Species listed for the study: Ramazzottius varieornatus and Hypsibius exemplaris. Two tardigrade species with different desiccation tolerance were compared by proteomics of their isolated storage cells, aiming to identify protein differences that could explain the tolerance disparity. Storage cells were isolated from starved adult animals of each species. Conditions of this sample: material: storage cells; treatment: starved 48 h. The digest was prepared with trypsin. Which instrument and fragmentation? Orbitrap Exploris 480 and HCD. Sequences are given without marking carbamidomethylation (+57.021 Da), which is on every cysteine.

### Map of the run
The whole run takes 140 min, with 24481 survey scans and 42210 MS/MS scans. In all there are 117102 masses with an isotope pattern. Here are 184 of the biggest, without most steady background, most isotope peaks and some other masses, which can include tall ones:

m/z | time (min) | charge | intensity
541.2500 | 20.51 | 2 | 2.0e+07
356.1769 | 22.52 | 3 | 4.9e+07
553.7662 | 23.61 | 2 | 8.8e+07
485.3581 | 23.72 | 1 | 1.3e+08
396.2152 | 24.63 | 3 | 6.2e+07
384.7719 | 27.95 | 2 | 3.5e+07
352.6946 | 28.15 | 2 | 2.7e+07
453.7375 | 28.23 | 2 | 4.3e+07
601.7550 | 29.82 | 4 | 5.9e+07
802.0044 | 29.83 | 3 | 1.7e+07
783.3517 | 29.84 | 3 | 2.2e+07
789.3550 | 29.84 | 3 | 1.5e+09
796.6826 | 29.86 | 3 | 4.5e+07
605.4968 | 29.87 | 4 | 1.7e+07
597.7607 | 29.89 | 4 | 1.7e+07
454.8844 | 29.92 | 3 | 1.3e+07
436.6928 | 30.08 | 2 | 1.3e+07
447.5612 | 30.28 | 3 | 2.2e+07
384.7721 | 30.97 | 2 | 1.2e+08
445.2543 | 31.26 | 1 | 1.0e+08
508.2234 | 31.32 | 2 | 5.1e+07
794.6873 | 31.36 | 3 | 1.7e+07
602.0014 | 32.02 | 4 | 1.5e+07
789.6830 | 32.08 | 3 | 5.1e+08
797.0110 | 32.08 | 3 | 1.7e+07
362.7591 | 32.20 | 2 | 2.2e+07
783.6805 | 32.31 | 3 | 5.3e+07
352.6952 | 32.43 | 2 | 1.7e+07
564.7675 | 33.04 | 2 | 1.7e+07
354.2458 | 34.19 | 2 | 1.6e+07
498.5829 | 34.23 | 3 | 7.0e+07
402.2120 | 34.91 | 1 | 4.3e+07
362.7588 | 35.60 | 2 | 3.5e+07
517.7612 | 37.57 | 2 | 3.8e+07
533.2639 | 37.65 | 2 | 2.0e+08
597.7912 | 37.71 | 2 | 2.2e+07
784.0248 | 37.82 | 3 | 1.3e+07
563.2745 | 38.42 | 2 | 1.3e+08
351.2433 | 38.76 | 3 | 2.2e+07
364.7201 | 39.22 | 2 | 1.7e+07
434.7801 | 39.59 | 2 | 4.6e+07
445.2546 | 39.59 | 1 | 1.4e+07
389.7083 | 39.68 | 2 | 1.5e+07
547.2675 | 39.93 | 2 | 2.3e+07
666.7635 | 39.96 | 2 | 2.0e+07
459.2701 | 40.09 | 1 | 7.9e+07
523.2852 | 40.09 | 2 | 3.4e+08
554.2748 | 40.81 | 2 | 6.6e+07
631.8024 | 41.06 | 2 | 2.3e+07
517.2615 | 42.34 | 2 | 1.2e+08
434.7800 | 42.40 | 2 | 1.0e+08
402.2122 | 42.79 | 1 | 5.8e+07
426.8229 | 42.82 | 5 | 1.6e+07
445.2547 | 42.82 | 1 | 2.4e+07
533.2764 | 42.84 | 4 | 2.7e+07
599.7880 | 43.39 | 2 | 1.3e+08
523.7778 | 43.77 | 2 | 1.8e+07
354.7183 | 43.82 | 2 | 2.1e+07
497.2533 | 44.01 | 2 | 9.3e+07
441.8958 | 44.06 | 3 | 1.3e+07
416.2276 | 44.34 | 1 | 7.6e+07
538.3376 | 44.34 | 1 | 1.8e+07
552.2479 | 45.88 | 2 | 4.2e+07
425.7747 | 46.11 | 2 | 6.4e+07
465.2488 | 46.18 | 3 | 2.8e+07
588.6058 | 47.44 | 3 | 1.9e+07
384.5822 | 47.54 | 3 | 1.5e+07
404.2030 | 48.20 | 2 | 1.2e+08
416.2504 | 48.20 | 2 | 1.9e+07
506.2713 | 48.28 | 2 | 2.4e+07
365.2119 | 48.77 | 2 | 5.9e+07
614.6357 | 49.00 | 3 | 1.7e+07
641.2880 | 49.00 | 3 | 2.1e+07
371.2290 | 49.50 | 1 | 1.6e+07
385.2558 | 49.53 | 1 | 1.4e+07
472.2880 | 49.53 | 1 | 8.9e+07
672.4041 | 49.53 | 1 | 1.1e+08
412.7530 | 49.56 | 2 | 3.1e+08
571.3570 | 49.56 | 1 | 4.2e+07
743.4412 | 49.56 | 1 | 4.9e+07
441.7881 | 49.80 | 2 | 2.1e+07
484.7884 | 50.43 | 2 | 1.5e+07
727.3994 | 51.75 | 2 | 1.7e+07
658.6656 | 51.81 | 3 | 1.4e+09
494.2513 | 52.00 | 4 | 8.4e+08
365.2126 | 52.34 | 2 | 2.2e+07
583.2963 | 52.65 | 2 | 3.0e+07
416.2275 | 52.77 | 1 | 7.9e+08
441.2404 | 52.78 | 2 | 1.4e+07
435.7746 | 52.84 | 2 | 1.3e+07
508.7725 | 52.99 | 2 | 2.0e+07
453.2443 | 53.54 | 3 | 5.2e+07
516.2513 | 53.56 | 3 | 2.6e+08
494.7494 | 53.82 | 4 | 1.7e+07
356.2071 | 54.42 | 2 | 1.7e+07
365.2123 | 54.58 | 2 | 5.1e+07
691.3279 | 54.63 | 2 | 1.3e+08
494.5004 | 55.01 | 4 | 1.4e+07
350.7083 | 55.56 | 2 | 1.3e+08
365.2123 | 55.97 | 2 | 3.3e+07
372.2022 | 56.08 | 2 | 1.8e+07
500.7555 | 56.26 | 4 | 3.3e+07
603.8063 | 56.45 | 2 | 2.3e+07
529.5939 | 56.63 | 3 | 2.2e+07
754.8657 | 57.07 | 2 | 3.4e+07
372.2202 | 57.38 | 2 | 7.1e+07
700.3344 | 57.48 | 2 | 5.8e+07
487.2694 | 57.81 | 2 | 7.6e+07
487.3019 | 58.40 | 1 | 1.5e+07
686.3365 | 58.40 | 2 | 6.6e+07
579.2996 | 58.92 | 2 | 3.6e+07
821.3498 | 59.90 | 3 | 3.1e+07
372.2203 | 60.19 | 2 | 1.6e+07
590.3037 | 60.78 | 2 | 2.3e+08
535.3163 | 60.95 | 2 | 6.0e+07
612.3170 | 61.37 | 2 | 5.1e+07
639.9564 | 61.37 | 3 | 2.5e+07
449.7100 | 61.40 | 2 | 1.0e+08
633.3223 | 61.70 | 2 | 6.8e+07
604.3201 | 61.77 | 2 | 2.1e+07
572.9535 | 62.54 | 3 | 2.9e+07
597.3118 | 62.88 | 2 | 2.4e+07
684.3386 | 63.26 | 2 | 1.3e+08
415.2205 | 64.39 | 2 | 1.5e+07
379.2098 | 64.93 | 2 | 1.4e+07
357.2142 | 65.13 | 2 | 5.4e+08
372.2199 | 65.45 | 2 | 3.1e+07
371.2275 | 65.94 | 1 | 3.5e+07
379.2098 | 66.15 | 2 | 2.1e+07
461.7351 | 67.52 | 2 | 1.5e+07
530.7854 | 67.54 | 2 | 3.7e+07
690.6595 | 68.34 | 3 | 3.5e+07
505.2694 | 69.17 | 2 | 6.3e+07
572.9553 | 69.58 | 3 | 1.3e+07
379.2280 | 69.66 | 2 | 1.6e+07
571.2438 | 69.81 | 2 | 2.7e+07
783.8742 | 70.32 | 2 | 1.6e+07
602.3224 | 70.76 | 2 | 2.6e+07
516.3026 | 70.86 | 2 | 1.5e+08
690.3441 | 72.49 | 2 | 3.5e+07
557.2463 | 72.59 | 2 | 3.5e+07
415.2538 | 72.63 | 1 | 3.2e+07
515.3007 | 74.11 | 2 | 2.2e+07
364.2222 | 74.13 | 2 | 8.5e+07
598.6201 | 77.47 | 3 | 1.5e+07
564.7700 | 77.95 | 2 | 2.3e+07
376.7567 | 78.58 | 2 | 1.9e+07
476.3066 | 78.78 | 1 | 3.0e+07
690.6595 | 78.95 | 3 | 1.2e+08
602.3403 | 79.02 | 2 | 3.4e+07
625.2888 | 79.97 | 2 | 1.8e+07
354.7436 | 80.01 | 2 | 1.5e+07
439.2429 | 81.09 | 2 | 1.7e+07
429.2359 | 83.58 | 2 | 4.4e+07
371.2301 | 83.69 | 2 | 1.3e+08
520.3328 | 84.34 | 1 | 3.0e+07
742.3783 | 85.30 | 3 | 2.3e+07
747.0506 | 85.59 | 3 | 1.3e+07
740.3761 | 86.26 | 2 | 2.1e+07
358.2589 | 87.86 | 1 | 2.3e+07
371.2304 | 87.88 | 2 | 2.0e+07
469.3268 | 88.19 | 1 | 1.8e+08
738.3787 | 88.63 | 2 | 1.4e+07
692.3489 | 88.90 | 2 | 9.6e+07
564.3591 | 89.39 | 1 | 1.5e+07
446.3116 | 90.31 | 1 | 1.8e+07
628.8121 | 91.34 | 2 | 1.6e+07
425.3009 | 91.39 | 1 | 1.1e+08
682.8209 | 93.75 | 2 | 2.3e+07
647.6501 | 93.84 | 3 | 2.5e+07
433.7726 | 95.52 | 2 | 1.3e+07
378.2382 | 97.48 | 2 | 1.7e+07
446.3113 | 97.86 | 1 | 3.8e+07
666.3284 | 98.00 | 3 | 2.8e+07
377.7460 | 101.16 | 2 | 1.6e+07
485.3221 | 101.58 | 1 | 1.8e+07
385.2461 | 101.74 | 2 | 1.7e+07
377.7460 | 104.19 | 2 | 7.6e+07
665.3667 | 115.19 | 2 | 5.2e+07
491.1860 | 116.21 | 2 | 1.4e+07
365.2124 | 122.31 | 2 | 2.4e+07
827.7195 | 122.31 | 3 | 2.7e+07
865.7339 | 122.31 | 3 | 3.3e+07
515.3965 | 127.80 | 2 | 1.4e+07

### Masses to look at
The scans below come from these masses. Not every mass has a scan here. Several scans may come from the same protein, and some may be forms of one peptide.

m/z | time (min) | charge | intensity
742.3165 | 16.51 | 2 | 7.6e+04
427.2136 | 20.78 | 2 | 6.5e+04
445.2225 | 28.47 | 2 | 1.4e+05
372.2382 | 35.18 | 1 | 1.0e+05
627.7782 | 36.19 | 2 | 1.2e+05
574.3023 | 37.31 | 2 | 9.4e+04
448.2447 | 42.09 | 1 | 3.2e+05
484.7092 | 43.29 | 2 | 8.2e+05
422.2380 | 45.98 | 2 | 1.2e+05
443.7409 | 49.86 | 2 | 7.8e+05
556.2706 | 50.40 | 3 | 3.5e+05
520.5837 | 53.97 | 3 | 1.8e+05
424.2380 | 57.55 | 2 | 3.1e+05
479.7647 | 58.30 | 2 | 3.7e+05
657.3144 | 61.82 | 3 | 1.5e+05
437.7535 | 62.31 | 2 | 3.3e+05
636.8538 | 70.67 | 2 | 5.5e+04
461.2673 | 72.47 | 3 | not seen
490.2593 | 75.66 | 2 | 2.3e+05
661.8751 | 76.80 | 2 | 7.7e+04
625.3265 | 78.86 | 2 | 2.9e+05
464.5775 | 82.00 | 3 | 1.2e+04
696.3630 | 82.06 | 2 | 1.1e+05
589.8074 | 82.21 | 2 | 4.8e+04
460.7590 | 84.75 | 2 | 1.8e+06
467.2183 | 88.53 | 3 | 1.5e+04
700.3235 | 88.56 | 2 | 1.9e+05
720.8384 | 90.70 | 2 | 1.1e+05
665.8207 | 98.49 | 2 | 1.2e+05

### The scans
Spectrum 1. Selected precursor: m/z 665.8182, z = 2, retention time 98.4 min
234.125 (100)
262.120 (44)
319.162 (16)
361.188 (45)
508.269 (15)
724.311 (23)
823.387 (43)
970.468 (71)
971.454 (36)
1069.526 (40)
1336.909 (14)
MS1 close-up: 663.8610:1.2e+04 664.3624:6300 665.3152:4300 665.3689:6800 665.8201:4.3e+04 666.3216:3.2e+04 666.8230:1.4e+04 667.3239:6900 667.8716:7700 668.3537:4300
Best match: NFVFVEFEDGK
Confidence in the match: near certain, 99%
Assignments:
- 234.125: a_2
- 262.120: b_2
- 319.162: y_3
- 361.188: b_3
- 724.311: y_6
- 823.387: y_7
- 970.468: y_8
- 1069.526: y_9

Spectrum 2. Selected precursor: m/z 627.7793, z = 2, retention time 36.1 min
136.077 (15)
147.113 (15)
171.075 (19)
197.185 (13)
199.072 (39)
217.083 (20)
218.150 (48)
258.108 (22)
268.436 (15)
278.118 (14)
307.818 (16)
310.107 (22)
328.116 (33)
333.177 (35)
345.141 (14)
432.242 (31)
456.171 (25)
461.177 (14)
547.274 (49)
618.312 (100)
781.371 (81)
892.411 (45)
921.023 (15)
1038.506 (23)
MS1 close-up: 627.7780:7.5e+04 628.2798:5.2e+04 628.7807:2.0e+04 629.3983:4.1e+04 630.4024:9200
Best match: ESEQYADVDAK
Confidence in the match: near certain, 99%
Assignments:
- 136.077: immonium Y
- 147.113: y_1
- 199.072: b_2-H2O
- 217.083: b_2
- 218.150: y_2
- 258.108: int(EQ)
- 328.116: b_3-H2O
- 333.177: y_3
- 345.141: int(SEQ)
- 432.242: y_4
- 456.171: b_4-H2O
- 547.274: y_5
- 618.312: y_6
- 781.371: y_7
- 892.411: y_8-NH3

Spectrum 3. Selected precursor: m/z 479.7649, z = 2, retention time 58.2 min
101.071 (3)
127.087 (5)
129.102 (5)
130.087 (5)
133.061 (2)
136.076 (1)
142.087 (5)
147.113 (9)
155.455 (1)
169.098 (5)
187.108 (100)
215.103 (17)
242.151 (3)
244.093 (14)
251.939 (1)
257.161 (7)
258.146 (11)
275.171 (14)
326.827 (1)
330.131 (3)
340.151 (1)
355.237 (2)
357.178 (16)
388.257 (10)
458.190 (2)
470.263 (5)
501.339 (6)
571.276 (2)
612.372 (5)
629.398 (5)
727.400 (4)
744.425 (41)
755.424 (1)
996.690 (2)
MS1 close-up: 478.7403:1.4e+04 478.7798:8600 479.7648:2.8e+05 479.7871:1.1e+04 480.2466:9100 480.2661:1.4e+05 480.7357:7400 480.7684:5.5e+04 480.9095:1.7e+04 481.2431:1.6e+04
Best match: DVDQLIQK
Confidence in the match: near certain, 99%
Assignments:
- 101.071: immonium Q
- 129.102: y_1-H2O
- 130.087: y_1-NH3
- 147.113: y_1
- 187.108: a_2
- 215.103: b_2
- 242.151: int(QL)
- 244.093: int(DQ)
- 257.161: y_2-H2O
- 258.146: y_2-NH3
- 275.171: y_2
- 330.131: b_3
- 355.237: int(QLI)
- 357.178: int(DQL)
- 388.257: y_3
- 458.190: b_4
- 470.263: int(DQLI)
- 501.339: y_4
- 571.276: b_5
- 612.372: y_5-NH3
- 629.398: y_5
- 727.400: y_6-NH3
- 744.425: y_6

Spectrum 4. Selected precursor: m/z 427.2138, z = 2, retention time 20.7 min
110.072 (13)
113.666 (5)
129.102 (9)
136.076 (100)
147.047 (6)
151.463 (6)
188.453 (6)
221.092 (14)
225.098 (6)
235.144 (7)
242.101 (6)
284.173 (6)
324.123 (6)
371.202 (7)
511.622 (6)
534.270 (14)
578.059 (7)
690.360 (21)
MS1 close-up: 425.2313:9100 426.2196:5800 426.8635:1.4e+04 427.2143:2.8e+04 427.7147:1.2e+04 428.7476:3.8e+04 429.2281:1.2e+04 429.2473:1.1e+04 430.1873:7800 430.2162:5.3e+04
Best match: YGVYSHK
Confidence in the match: very likely, 95%
Assignments:
- 110.072: immonium H
- 129.102: y_1-H2O
- 136.076: immonium Y
- 221.092: b_2
- 225.098: int(SH)
- 284.173: y_2
- 371.202: y_3
- 534.270: y_4
- 690.360: y_6

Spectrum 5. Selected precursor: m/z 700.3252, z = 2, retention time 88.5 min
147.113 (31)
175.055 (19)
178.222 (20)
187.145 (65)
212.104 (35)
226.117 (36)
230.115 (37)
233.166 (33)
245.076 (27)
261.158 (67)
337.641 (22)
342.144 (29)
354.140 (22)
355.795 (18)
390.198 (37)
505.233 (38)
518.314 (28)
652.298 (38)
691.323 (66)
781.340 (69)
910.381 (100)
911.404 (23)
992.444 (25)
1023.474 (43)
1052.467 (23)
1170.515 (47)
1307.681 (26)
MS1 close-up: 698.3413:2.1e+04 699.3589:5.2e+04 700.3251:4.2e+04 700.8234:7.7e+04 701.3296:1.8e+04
Best match: QTFLEEFDENK
Confidence in the match: near certain, 99%
Assignments:
- 147.113: y_1
- 212.104: b_2-H2O
- 230.115: b_2
- 245.076: int(DE)
- 261.158: y_2
- 390.198: y_3
- 505.233: y_4
- 652.298: y_5
- 691.323: precursor-H2O(2+)
- 781.340: y_6
- 910.381: y_7
- 992.444: b_8-H2O
- 1023.474: y_8
- 1170.515: y_9

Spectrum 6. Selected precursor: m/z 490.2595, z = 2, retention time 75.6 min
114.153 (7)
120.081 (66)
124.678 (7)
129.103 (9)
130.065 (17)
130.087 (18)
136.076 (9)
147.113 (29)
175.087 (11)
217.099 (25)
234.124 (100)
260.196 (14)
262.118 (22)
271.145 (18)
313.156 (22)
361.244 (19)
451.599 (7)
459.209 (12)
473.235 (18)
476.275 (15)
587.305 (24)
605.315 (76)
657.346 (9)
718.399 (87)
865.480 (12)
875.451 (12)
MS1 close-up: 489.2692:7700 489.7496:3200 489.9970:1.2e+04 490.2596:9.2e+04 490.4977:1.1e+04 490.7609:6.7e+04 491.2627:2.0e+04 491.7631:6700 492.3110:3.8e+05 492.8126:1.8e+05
Best match: NFIEDTLK
Confidence in the match: near certain, 99%
Assignments:
- 120.081: immonium F
- 129.103: y_1-H2O
- 130.087: y_1-NH3
- 147.113: y_1
- 234.124: a_2
- 260.196: y_2
- 262.118: b_2
- 361.244: y_3
- 459.209: int(IEDT)
- 476.275: y_4
- 587.305: y_5-H2O
- 605.315: y_5
- 718.399: y_6
- 865.480: y_7

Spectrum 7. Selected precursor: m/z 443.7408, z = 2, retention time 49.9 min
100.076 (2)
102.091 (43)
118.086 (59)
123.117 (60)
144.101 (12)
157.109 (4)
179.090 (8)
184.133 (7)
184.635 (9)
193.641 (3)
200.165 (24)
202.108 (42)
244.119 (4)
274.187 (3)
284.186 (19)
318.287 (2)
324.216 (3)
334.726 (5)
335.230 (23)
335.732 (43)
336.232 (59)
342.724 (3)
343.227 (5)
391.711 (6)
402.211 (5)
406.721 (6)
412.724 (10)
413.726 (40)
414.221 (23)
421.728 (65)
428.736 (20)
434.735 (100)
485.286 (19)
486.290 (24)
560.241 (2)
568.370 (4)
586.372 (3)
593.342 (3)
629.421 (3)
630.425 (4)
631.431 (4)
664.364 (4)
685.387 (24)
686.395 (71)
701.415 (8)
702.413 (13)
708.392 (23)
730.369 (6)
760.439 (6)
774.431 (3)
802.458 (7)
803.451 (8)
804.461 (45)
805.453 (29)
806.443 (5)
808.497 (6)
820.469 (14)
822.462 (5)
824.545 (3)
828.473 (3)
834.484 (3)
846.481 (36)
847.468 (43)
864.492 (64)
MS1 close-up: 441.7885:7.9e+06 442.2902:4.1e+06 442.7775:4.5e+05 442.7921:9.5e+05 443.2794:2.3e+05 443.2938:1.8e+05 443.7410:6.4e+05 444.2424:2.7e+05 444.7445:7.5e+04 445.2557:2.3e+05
Best match: none found

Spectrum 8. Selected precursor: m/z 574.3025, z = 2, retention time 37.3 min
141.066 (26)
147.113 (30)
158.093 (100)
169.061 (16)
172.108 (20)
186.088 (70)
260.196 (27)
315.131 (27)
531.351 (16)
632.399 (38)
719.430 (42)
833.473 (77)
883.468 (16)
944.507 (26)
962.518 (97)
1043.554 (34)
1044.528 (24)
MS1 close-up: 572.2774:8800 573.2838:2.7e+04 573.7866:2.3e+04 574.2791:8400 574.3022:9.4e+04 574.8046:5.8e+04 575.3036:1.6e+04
Best match: NAENSTTGIIK
Confidence in the match: near certain, 99%
Assignments:
- 147.113: y_1
- 158.093: a_2
- 169.061: b_2-NH3
- 186.088: b_2
- 260.196: y_2
- 315.131: b_3
- 531.351: y_5
- 632.399: y_6
- 719.430: y_7
- 833.473: y_8
- 944.507: y_9-H2O
- 962.518: y_9

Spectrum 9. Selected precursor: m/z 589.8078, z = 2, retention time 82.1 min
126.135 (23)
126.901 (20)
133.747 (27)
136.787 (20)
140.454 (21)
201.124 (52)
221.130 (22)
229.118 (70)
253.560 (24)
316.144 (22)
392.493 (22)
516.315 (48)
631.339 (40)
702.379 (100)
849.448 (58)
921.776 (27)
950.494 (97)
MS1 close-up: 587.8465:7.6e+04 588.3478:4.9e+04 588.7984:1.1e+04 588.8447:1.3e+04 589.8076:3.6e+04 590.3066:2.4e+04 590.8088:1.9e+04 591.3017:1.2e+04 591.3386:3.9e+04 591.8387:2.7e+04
Best match: VETFADIVER
Confidence in the match: near certain, 99%
Assignments:
- 201.124: a_2
- 229.118: b_2
- 516.315: y_4
- 631.339: y_5
- 702.379: y_6
- 849.448: y_7
- 950.494: y_8

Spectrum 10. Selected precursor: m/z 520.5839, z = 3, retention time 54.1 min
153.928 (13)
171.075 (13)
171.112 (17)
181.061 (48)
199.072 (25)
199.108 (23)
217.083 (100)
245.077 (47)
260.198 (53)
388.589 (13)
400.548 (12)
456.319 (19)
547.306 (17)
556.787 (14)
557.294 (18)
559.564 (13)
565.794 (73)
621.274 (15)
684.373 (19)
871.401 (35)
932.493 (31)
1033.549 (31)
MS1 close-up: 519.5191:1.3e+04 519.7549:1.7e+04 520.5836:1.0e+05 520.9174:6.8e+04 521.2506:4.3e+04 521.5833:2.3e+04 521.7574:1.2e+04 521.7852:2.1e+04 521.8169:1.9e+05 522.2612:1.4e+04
Best match: DEGGAPTFTHTADLK
Confidence in the match: near certain, 99%
Assignments:
- 171.112: int(PT-CO)
- 199.108: int(PT)
- 217.083: a_2
- 245.077: b_2
- 260.198: y_2
- 547.306: y_5
- 556.787: y_10-H2O(2+)
- 557.294: y_10-H2O(2+) isotope
- 565.794: y_10(2+)
- 684.373: y_6
- 932.493: y_8
- 1033.549: y_9

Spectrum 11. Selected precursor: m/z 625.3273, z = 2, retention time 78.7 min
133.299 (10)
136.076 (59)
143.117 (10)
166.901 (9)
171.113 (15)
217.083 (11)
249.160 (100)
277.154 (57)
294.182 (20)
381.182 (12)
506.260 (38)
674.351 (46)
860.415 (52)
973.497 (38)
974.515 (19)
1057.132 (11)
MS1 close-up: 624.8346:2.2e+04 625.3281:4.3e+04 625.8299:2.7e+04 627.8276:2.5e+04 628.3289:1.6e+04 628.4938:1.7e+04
Best match: LYIGEPAPDFK
Confidence in the match: near certain, 99%
Assignments:
- 136.076: immonium Y
- 143.117: int(IG-CO)
- 171.113: int(IG)
- 249.160: a_2
- 277.154: b_2
- 294.182: y_2
- 506.260: y_4
- 674.351: y_6
- 860.415: y_8
- 973.497: y_9

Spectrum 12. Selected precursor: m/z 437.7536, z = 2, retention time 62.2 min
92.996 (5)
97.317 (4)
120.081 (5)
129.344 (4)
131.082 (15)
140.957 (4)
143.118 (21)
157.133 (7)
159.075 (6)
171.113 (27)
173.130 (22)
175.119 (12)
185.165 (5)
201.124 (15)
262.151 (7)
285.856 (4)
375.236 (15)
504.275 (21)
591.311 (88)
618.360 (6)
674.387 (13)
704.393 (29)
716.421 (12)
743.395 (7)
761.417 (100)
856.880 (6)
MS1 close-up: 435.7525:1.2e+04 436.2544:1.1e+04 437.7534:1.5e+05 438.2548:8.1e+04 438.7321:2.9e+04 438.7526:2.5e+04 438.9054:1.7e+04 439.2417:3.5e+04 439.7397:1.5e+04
Best match: LGLSELSR
Confidence in the match: near certain, 99%
Assignments:
- 143.118: a_2
- 171.113: b_2
- 173.130: int(LS-CO)
- 175.119: y_1
- 201.124: int(LS)
- 262.151: y_2
- 375.236: y_3
- 504.275: y_4
- 591.311: y_5
- 704.393: y_6
- 761.417: y_7

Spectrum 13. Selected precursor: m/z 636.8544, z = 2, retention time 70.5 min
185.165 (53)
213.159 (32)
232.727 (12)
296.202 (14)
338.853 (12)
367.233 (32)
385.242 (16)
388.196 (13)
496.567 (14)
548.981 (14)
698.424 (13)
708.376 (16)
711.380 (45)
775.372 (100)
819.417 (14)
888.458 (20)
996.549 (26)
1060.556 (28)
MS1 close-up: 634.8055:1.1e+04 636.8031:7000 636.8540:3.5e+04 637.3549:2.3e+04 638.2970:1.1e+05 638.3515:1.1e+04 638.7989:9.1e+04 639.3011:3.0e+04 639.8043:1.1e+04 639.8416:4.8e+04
Best match: VITALPDM(ox)LQR
Confidence in the match: likely, 70%
Competing matches: none of these - long shot, 30%
Assignments:
- 185.165: a_2
- 213.159: b_2
- 296.202: b_3-H2O
- 367.233: b_4-H2O
- 385.242: b_4
- 388.196: y_6(2+)
- 711.380: y_6-CH4SO
- 775.372: y_6
- 888.458: y_7
- 996.549: y_9-CH4SO
- 1060.556: y_9

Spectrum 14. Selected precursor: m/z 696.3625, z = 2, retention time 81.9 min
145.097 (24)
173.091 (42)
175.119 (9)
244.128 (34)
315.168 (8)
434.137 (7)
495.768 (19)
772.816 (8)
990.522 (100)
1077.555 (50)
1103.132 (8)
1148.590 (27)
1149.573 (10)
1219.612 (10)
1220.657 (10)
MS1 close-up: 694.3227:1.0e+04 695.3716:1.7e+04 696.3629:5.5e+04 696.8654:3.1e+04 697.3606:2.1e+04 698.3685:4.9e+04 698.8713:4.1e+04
Best match: TAAASPSEFIELR
Confidence in the match: very likely, 90%
Assignments:
- 145.097: a_2
- 173.091: b_2
- 175.119: y_1
- 244.128: b_3
- 315.168: b_4
- 495.768: y_8(2+)
- 990.522: y_8
- 1077.555: y_9
- 1148.590: y_10

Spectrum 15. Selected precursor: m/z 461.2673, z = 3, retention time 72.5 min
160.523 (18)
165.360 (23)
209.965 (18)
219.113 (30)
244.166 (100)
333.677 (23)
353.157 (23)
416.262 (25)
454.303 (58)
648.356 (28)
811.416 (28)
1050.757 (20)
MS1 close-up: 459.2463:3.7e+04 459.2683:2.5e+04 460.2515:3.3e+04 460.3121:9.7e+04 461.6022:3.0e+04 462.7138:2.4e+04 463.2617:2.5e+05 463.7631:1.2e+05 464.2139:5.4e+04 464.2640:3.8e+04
Best match: SQHILSYVPLPK
Confidence in the match: very likely, 90%
Assignments:
- 244.166: y_2
- 333.677: b_6(2+)
- 353.157: b_3
- 454.303: y_4
- 648.356: b_6-H2O
- 811.416: b_7-H2O

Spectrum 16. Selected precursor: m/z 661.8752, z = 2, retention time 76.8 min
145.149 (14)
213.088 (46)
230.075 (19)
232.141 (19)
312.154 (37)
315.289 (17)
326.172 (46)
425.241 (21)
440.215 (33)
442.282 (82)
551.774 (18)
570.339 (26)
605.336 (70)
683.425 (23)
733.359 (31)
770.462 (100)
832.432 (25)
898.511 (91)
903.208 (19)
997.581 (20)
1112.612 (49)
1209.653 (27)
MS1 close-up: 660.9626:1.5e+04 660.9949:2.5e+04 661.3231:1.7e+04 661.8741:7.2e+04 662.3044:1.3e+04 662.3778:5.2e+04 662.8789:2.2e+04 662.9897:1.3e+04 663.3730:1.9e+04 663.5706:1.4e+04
Best match: IPDVQSLQPIGR
Confidence in the match: near certain, 99%
Assignments:
- 213.088: int(PD)
- 232.141: y_2
- 312.154: int(PDV)
- 326.172: b_3
- 425.241: b_4
- 440.215: int(PDVQ)
- 442.282: y_4
- 570.339: y_5
- 605.336: y_11(2+)
- 683.425: y_6
- 770.462: y_7
- 898.511: y_8
- 997.581: y_9
- 1112.612: y_10
- 1209.653: y_11

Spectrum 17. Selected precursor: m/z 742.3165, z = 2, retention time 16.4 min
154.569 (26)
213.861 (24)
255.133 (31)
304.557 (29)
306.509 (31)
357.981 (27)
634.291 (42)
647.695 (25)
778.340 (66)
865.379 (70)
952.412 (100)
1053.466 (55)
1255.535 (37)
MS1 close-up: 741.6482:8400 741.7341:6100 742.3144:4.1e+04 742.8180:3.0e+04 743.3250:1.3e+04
Best match: IDDSTSSGSGGGGSGSR
Confidence in the match: very likely, 90%
Assignments:
- 634.291: y_8
- 778.340: y_10
- 865.379: y_11
- 952.412: y_12
- 1053.466: y_13
- 1255.535: y_15

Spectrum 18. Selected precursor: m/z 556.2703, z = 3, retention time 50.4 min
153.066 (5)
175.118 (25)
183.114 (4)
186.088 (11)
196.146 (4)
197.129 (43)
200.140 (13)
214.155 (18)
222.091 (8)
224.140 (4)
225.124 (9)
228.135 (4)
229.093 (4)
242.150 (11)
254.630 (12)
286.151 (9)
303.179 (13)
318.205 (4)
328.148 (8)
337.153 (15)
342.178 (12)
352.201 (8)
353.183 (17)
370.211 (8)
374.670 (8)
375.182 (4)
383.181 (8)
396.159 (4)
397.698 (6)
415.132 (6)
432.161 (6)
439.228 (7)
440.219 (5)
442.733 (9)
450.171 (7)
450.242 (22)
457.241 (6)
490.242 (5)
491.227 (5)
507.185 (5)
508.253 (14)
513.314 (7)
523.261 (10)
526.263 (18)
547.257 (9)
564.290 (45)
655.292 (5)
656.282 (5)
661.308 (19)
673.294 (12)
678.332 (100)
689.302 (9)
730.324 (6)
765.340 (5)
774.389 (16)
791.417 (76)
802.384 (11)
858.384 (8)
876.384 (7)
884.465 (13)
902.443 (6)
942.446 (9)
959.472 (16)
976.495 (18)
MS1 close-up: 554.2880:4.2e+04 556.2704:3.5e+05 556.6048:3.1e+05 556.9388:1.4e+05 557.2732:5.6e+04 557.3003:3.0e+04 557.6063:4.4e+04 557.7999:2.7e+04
Best match: QIQSSM(ox)GQLNNFQR
Confidence in the match: near certain, 99%
Assignments:
- 175.118: y_1
- 186.088: int(GQ)
- 200.140: int(LN-CO)
- 214.155: a_2
- 224.140: b_2-H2O
- 225.124: b_2-NH3
- 228.135: int(LN)
- 229.093: int(NN)
- 242.150: b_2
- 286.151: y_2-NH3
- 303.179: y_2
- 342.178: int(LNN)
- 352.201: b_3-H2O
- 353.183: b_3-NH3
- 370.211: b_3
- 439.228: b_4-H2O
- 440.219: b_4-NH3
- 450.242: y_3
- 457.241: b_4
- 526.263: b_5-H2O
- 547.257: y_4-NH3
- 564.290: y_4
- 661.308: y_5-NH3
- 673.294: b_6-H2O
- 678.332: y_5
- 730.324: b_7-H2O
- 774.389: y_6-NH3
- 791.417: y_6
- 858.384: b_8-H2O
- 876.384: b_8
- 902.443: y_7-NH3
- 959.472: y_8-NH3
- 976.495: y_8

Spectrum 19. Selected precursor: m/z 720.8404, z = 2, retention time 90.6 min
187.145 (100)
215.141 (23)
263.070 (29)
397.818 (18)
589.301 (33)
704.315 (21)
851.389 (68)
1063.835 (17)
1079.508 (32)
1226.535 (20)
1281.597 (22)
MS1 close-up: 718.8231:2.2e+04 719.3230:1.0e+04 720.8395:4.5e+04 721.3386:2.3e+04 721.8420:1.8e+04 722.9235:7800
Best match: TIM(ox)DLFDVNGDGK
Confidence in the match: very likely, 90%
Assignments:
- 187.145: a_2
- 215.141: b_2
- 263.070: int(M(ox)D)
- 589.301: y_6
- 704.315: y_7
- 851.389: y_8
- 1079.508: y_10
- 1226.535: y_11

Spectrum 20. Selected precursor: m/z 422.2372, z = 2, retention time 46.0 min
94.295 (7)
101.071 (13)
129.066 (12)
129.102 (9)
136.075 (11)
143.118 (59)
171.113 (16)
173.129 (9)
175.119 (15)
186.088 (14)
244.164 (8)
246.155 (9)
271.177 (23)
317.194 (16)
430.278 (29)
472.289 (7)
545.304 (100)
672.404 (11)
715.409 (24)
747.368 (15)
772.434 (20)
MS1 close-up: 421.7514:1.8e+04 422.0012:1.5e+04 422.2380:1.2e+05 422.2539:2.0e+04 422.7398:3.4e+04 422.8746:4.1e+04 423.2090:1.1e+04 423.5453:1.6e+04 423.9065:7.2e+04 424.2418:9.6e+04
Best match: AGGIDLAAR
Confidence in the match: near certain, 99%
Assignments:
- 101.071: a_2
- 129.066: b_2
- 143.118: int(GI-CO)
- 171.113: int(GI)
- 175.119: y_1
- 186.088: b_3
- 246.155: y_2
- 317.194: y_3
- 430.278: y_4
- 545.304: y_5
- 715.409: y_7
- 772.434: y_8

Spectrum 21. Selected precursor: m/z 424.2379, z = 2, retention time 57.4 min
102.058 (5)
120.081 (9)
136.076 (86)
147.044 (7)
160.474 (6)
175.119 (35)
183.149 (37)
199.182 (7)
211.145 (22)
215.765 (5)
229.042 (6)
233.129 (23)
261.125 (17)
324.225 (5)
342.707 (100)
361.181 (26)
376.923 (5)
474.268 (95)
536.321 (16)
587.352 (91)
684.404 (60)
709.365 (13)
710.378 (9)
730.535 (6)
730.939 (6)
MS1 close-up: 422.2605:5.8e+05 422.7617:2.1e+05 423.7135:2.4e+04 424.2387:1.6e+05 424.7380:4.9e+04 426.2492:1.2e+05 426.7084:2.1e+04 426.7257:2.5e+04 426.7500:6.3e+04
Best match: YPLLADR
Confidence in the match: near certain, 98%
Assignments:
- 136.076: immonium Y
- 175.119: y_1
- 183.149: int(PL-CO)
- 211.145: int(PL)
- 233.129: a_2
- 261.125: b_2
- 342.707: y_6(2+)
- 361.181: y_3
- 474.268: y_4
- 587.352: y_5
- 684.404: y_6

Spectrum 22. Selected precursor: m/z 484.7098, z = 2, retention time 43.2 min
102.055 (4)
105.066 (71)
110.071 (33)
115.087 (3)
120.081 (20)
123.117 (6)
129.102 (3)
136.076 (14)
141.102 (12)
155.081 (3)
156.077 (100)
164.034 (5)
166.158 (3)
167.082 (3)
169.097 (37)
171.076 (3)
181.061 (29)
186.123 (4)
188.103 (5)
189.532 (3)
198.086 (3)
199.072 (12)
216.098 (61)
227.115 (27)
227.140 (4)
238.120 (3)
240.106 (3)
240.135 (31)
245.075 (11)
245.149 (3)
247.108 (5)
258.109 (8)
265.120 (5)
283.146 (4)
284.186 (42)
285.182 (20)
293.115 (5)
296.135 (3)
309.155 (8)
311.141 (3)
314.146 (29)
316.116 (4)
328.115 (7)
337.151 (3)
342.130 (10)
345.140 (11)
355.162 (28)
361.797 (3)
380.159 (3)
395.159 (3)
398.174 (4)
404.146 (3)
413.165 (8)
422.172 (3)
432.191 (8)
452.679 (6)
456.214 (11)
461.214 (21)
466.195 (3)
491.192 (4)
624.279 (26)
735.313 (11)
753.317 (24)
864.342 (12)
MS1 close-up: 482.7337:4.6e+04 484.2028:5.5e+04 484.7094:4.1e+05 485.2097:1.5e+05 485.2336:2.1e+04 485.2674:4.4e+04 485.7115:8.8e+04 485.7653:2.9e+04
Best match: SQEYFSAH
Confidence in the match: near certain, 99%
Assignments:
- 102.055: immonium E
- 110.071: immonium H
- 120.081: immonium F
- 136.076: immonium Y
- 156.077: y_1
- 188.103: a_2
- 198.086: b_2-H2O
- 199.072: b_2-NH3
- 216.098: b_2
- 227.115: y_2
- 258.109: int(QE)
- 265.120: int(EY-CO)
- 283.146: int(YF-CO)
- 293.115: int(EY)
- 296.135: y_3-H2O
- 311.141: int(YF)
- 314.146: y_3
- 328.115: b_3-NH3
- 345.140: b_3
- 380.159: int(YFS-H2O)
- 398.174: int(YFS)
- 432.191: y_7-H2O(2+)
- 461.214: y_4
- 624.279: y_5
- 735.313: y_6-H2O
- 753.317: y_6

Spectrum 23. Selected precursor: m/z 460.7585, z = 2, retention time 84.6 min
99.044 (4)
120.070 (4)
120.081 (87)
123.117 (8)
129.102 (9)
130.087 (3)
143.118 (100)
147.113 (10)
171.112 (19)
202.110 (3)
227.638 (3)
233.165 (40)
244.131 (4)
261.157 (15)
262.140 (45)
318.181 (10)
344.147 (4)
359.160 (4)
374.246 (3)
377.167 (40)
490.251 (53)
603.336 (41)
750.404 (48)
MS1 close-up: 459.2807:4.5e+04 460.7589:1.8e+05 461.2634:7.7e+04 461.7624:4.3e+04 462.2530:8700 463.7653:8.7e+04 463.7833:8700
Best match: GLFIIDDK
Confidence in the match: likely, 65%
Competing matches: GLFLIDDK - long shot, 30%
The sequence fits with Ile and with Leu.
Assignments (first sequence):
- 120.081: immonium F
- 129.102: y_1-H2O
- 130.087: y_1-NH3
- 143.118: a_2
- 147.113: y_1
- 171.112: b_2
- 244.131: y_2-H2O
- 262.140: y_2
- 318.181: b_3
- 344.147: int(IDD)
- 359.160: y_3-H2O
- 374.246: int(LFI)
- 377.167: y_3
- 490.251: y_4
- 603.336: y_5
- 750.404: y_6

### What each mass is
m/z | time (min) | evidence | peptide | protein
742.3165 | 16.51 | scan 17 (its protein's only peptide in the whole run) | IDDSTSSGSGGGGSGSR | Serine/arginine-rich splicing factor 1A (A0A1W0WGG1) (rests on one peptide)
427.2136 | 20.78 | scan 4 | YGVYSHK | thioredoxin-dependent peroxiredoxin (A0A1W0X9S5)
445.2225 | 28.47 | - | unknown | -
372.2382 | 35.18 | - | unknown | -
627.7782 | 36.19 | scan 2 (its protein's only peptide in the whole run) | ESEQYADVDAK | Heat shock protein 70 B2 (A0A1W0X3H1) (rests on one peptide)
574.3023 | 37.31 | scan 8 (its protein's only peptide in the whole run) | NAENSTTGIIK | Serine/threonine-protein phosphatase PGAM5, mitochondrial (A0A1W0WGR6) (rests on one peptide)
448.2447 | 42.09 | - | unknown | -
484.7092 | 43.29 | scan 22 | SQEYFSAH | thioredoxin-dependent peroxiredoxin (A0A1W0X9S5)
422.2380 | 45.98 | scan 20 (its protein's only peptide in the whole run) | AGGIDLAAR | Protein sleepless (A0A1W0W9L5) (rests on one peptide)
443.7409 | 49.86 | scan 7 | unknown | -
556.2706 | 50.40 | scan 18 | QIQSSM(ox)GQLNNFQR | Uncharacterized protein (A0A1W0XF64)
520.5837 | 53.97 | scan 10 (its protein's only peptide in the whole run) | DEGGAPTFTHTADLK | Protein SEC13 homolog (A0A1W0XDE9) (rests on one peptide)
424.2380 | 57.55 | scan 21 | YPLLADR | thioredoxin-dependent peroxiredoxin (A0A1W0X9S5)
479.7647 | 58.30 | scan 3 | DVDQLIQK | Calbindin-32 (A0A1W0WKL9)
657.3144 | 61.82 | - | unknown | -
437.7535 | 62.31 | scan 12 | LGLSELSR | Calbindin-32 (A0A1W0WKL9)
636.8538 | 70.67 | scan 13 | VITALPDM(ox)LQR (uncertain) | Programmed cell death 6-interacting protein (A0A9X6RMQ0), if the peptide is right
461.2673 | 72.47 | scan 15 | SQHILSYVPLPK | Calbindin-32 (A0A1W0WKL9)
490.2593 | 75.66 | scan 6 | NFIEDTLK | Calbindin-32 (A0A1W0WKL9)
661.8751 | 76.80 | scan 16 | IPDVQSLQPIGR | Programmed cell death 6-interacting protein (A0A9X6RMQ0)
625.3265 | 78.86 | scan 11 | LYIGEPAPDFK | thioredoxin-dependent peroxiredoxin (A0A1W0X9S5)
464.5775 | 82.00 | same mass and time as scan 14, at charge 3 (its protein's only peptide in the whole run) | TAAASPSEFIELR | Uncharacterized protein (A0A1W0WKJ7) (rests on one peptide)
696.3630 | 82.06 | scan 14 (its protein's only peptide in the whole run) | TAAASPSEFIELR | Uncharacterized protein (A0A1W0WKJ7) (rests on one peptide)
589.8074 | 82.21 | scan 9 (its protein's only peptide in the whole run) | VETFADIVER | Interferon-related developmental regulator 1 (A0A1W0WFV2) (rests on one peptide)
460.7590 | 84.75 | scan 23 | GLFIIDDK (I or L uncertain) | thioredoxin-dependent peroxiredoxin (A0A1W0X9S5)
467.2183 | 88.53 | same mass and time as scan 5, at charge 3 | QTFLEEFDENK | Calbindin-32 (A0A1W0WKL9)
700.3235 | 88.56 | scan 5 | QTFLEEFDENK | Calbindin-32 (A0A1W0WKL9)
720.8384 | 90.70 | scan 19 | TIM(ox)DLFDVNGDGK | Calbindin-32 (A0A1W0WKL9)
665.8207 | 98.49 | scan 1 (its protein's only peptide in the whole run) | NFVFVEFEDGK | RNA-binding protein squid (A0A9X6ND92) (rests on one peptide)

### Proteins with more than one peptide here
- Scans 3, 5, 6, 12, 15 and 19: 6 peptides of Calbindin-32 (BV898_10135, A0A1W0WKL9). These scans cover residues 24-31, 96-106, 193-213, 239-246 and 338-349 of its 350 residues.
- Scans 4, 11, 21, 22 and 23: 5 peptides of thioredoxin-dependent peroxiredoxin (BV898_01826, A0A1W0X9S5). These scans cover residues 96-106, 192-198, 206-212, 219-226 and 281-288 of its 288 residues.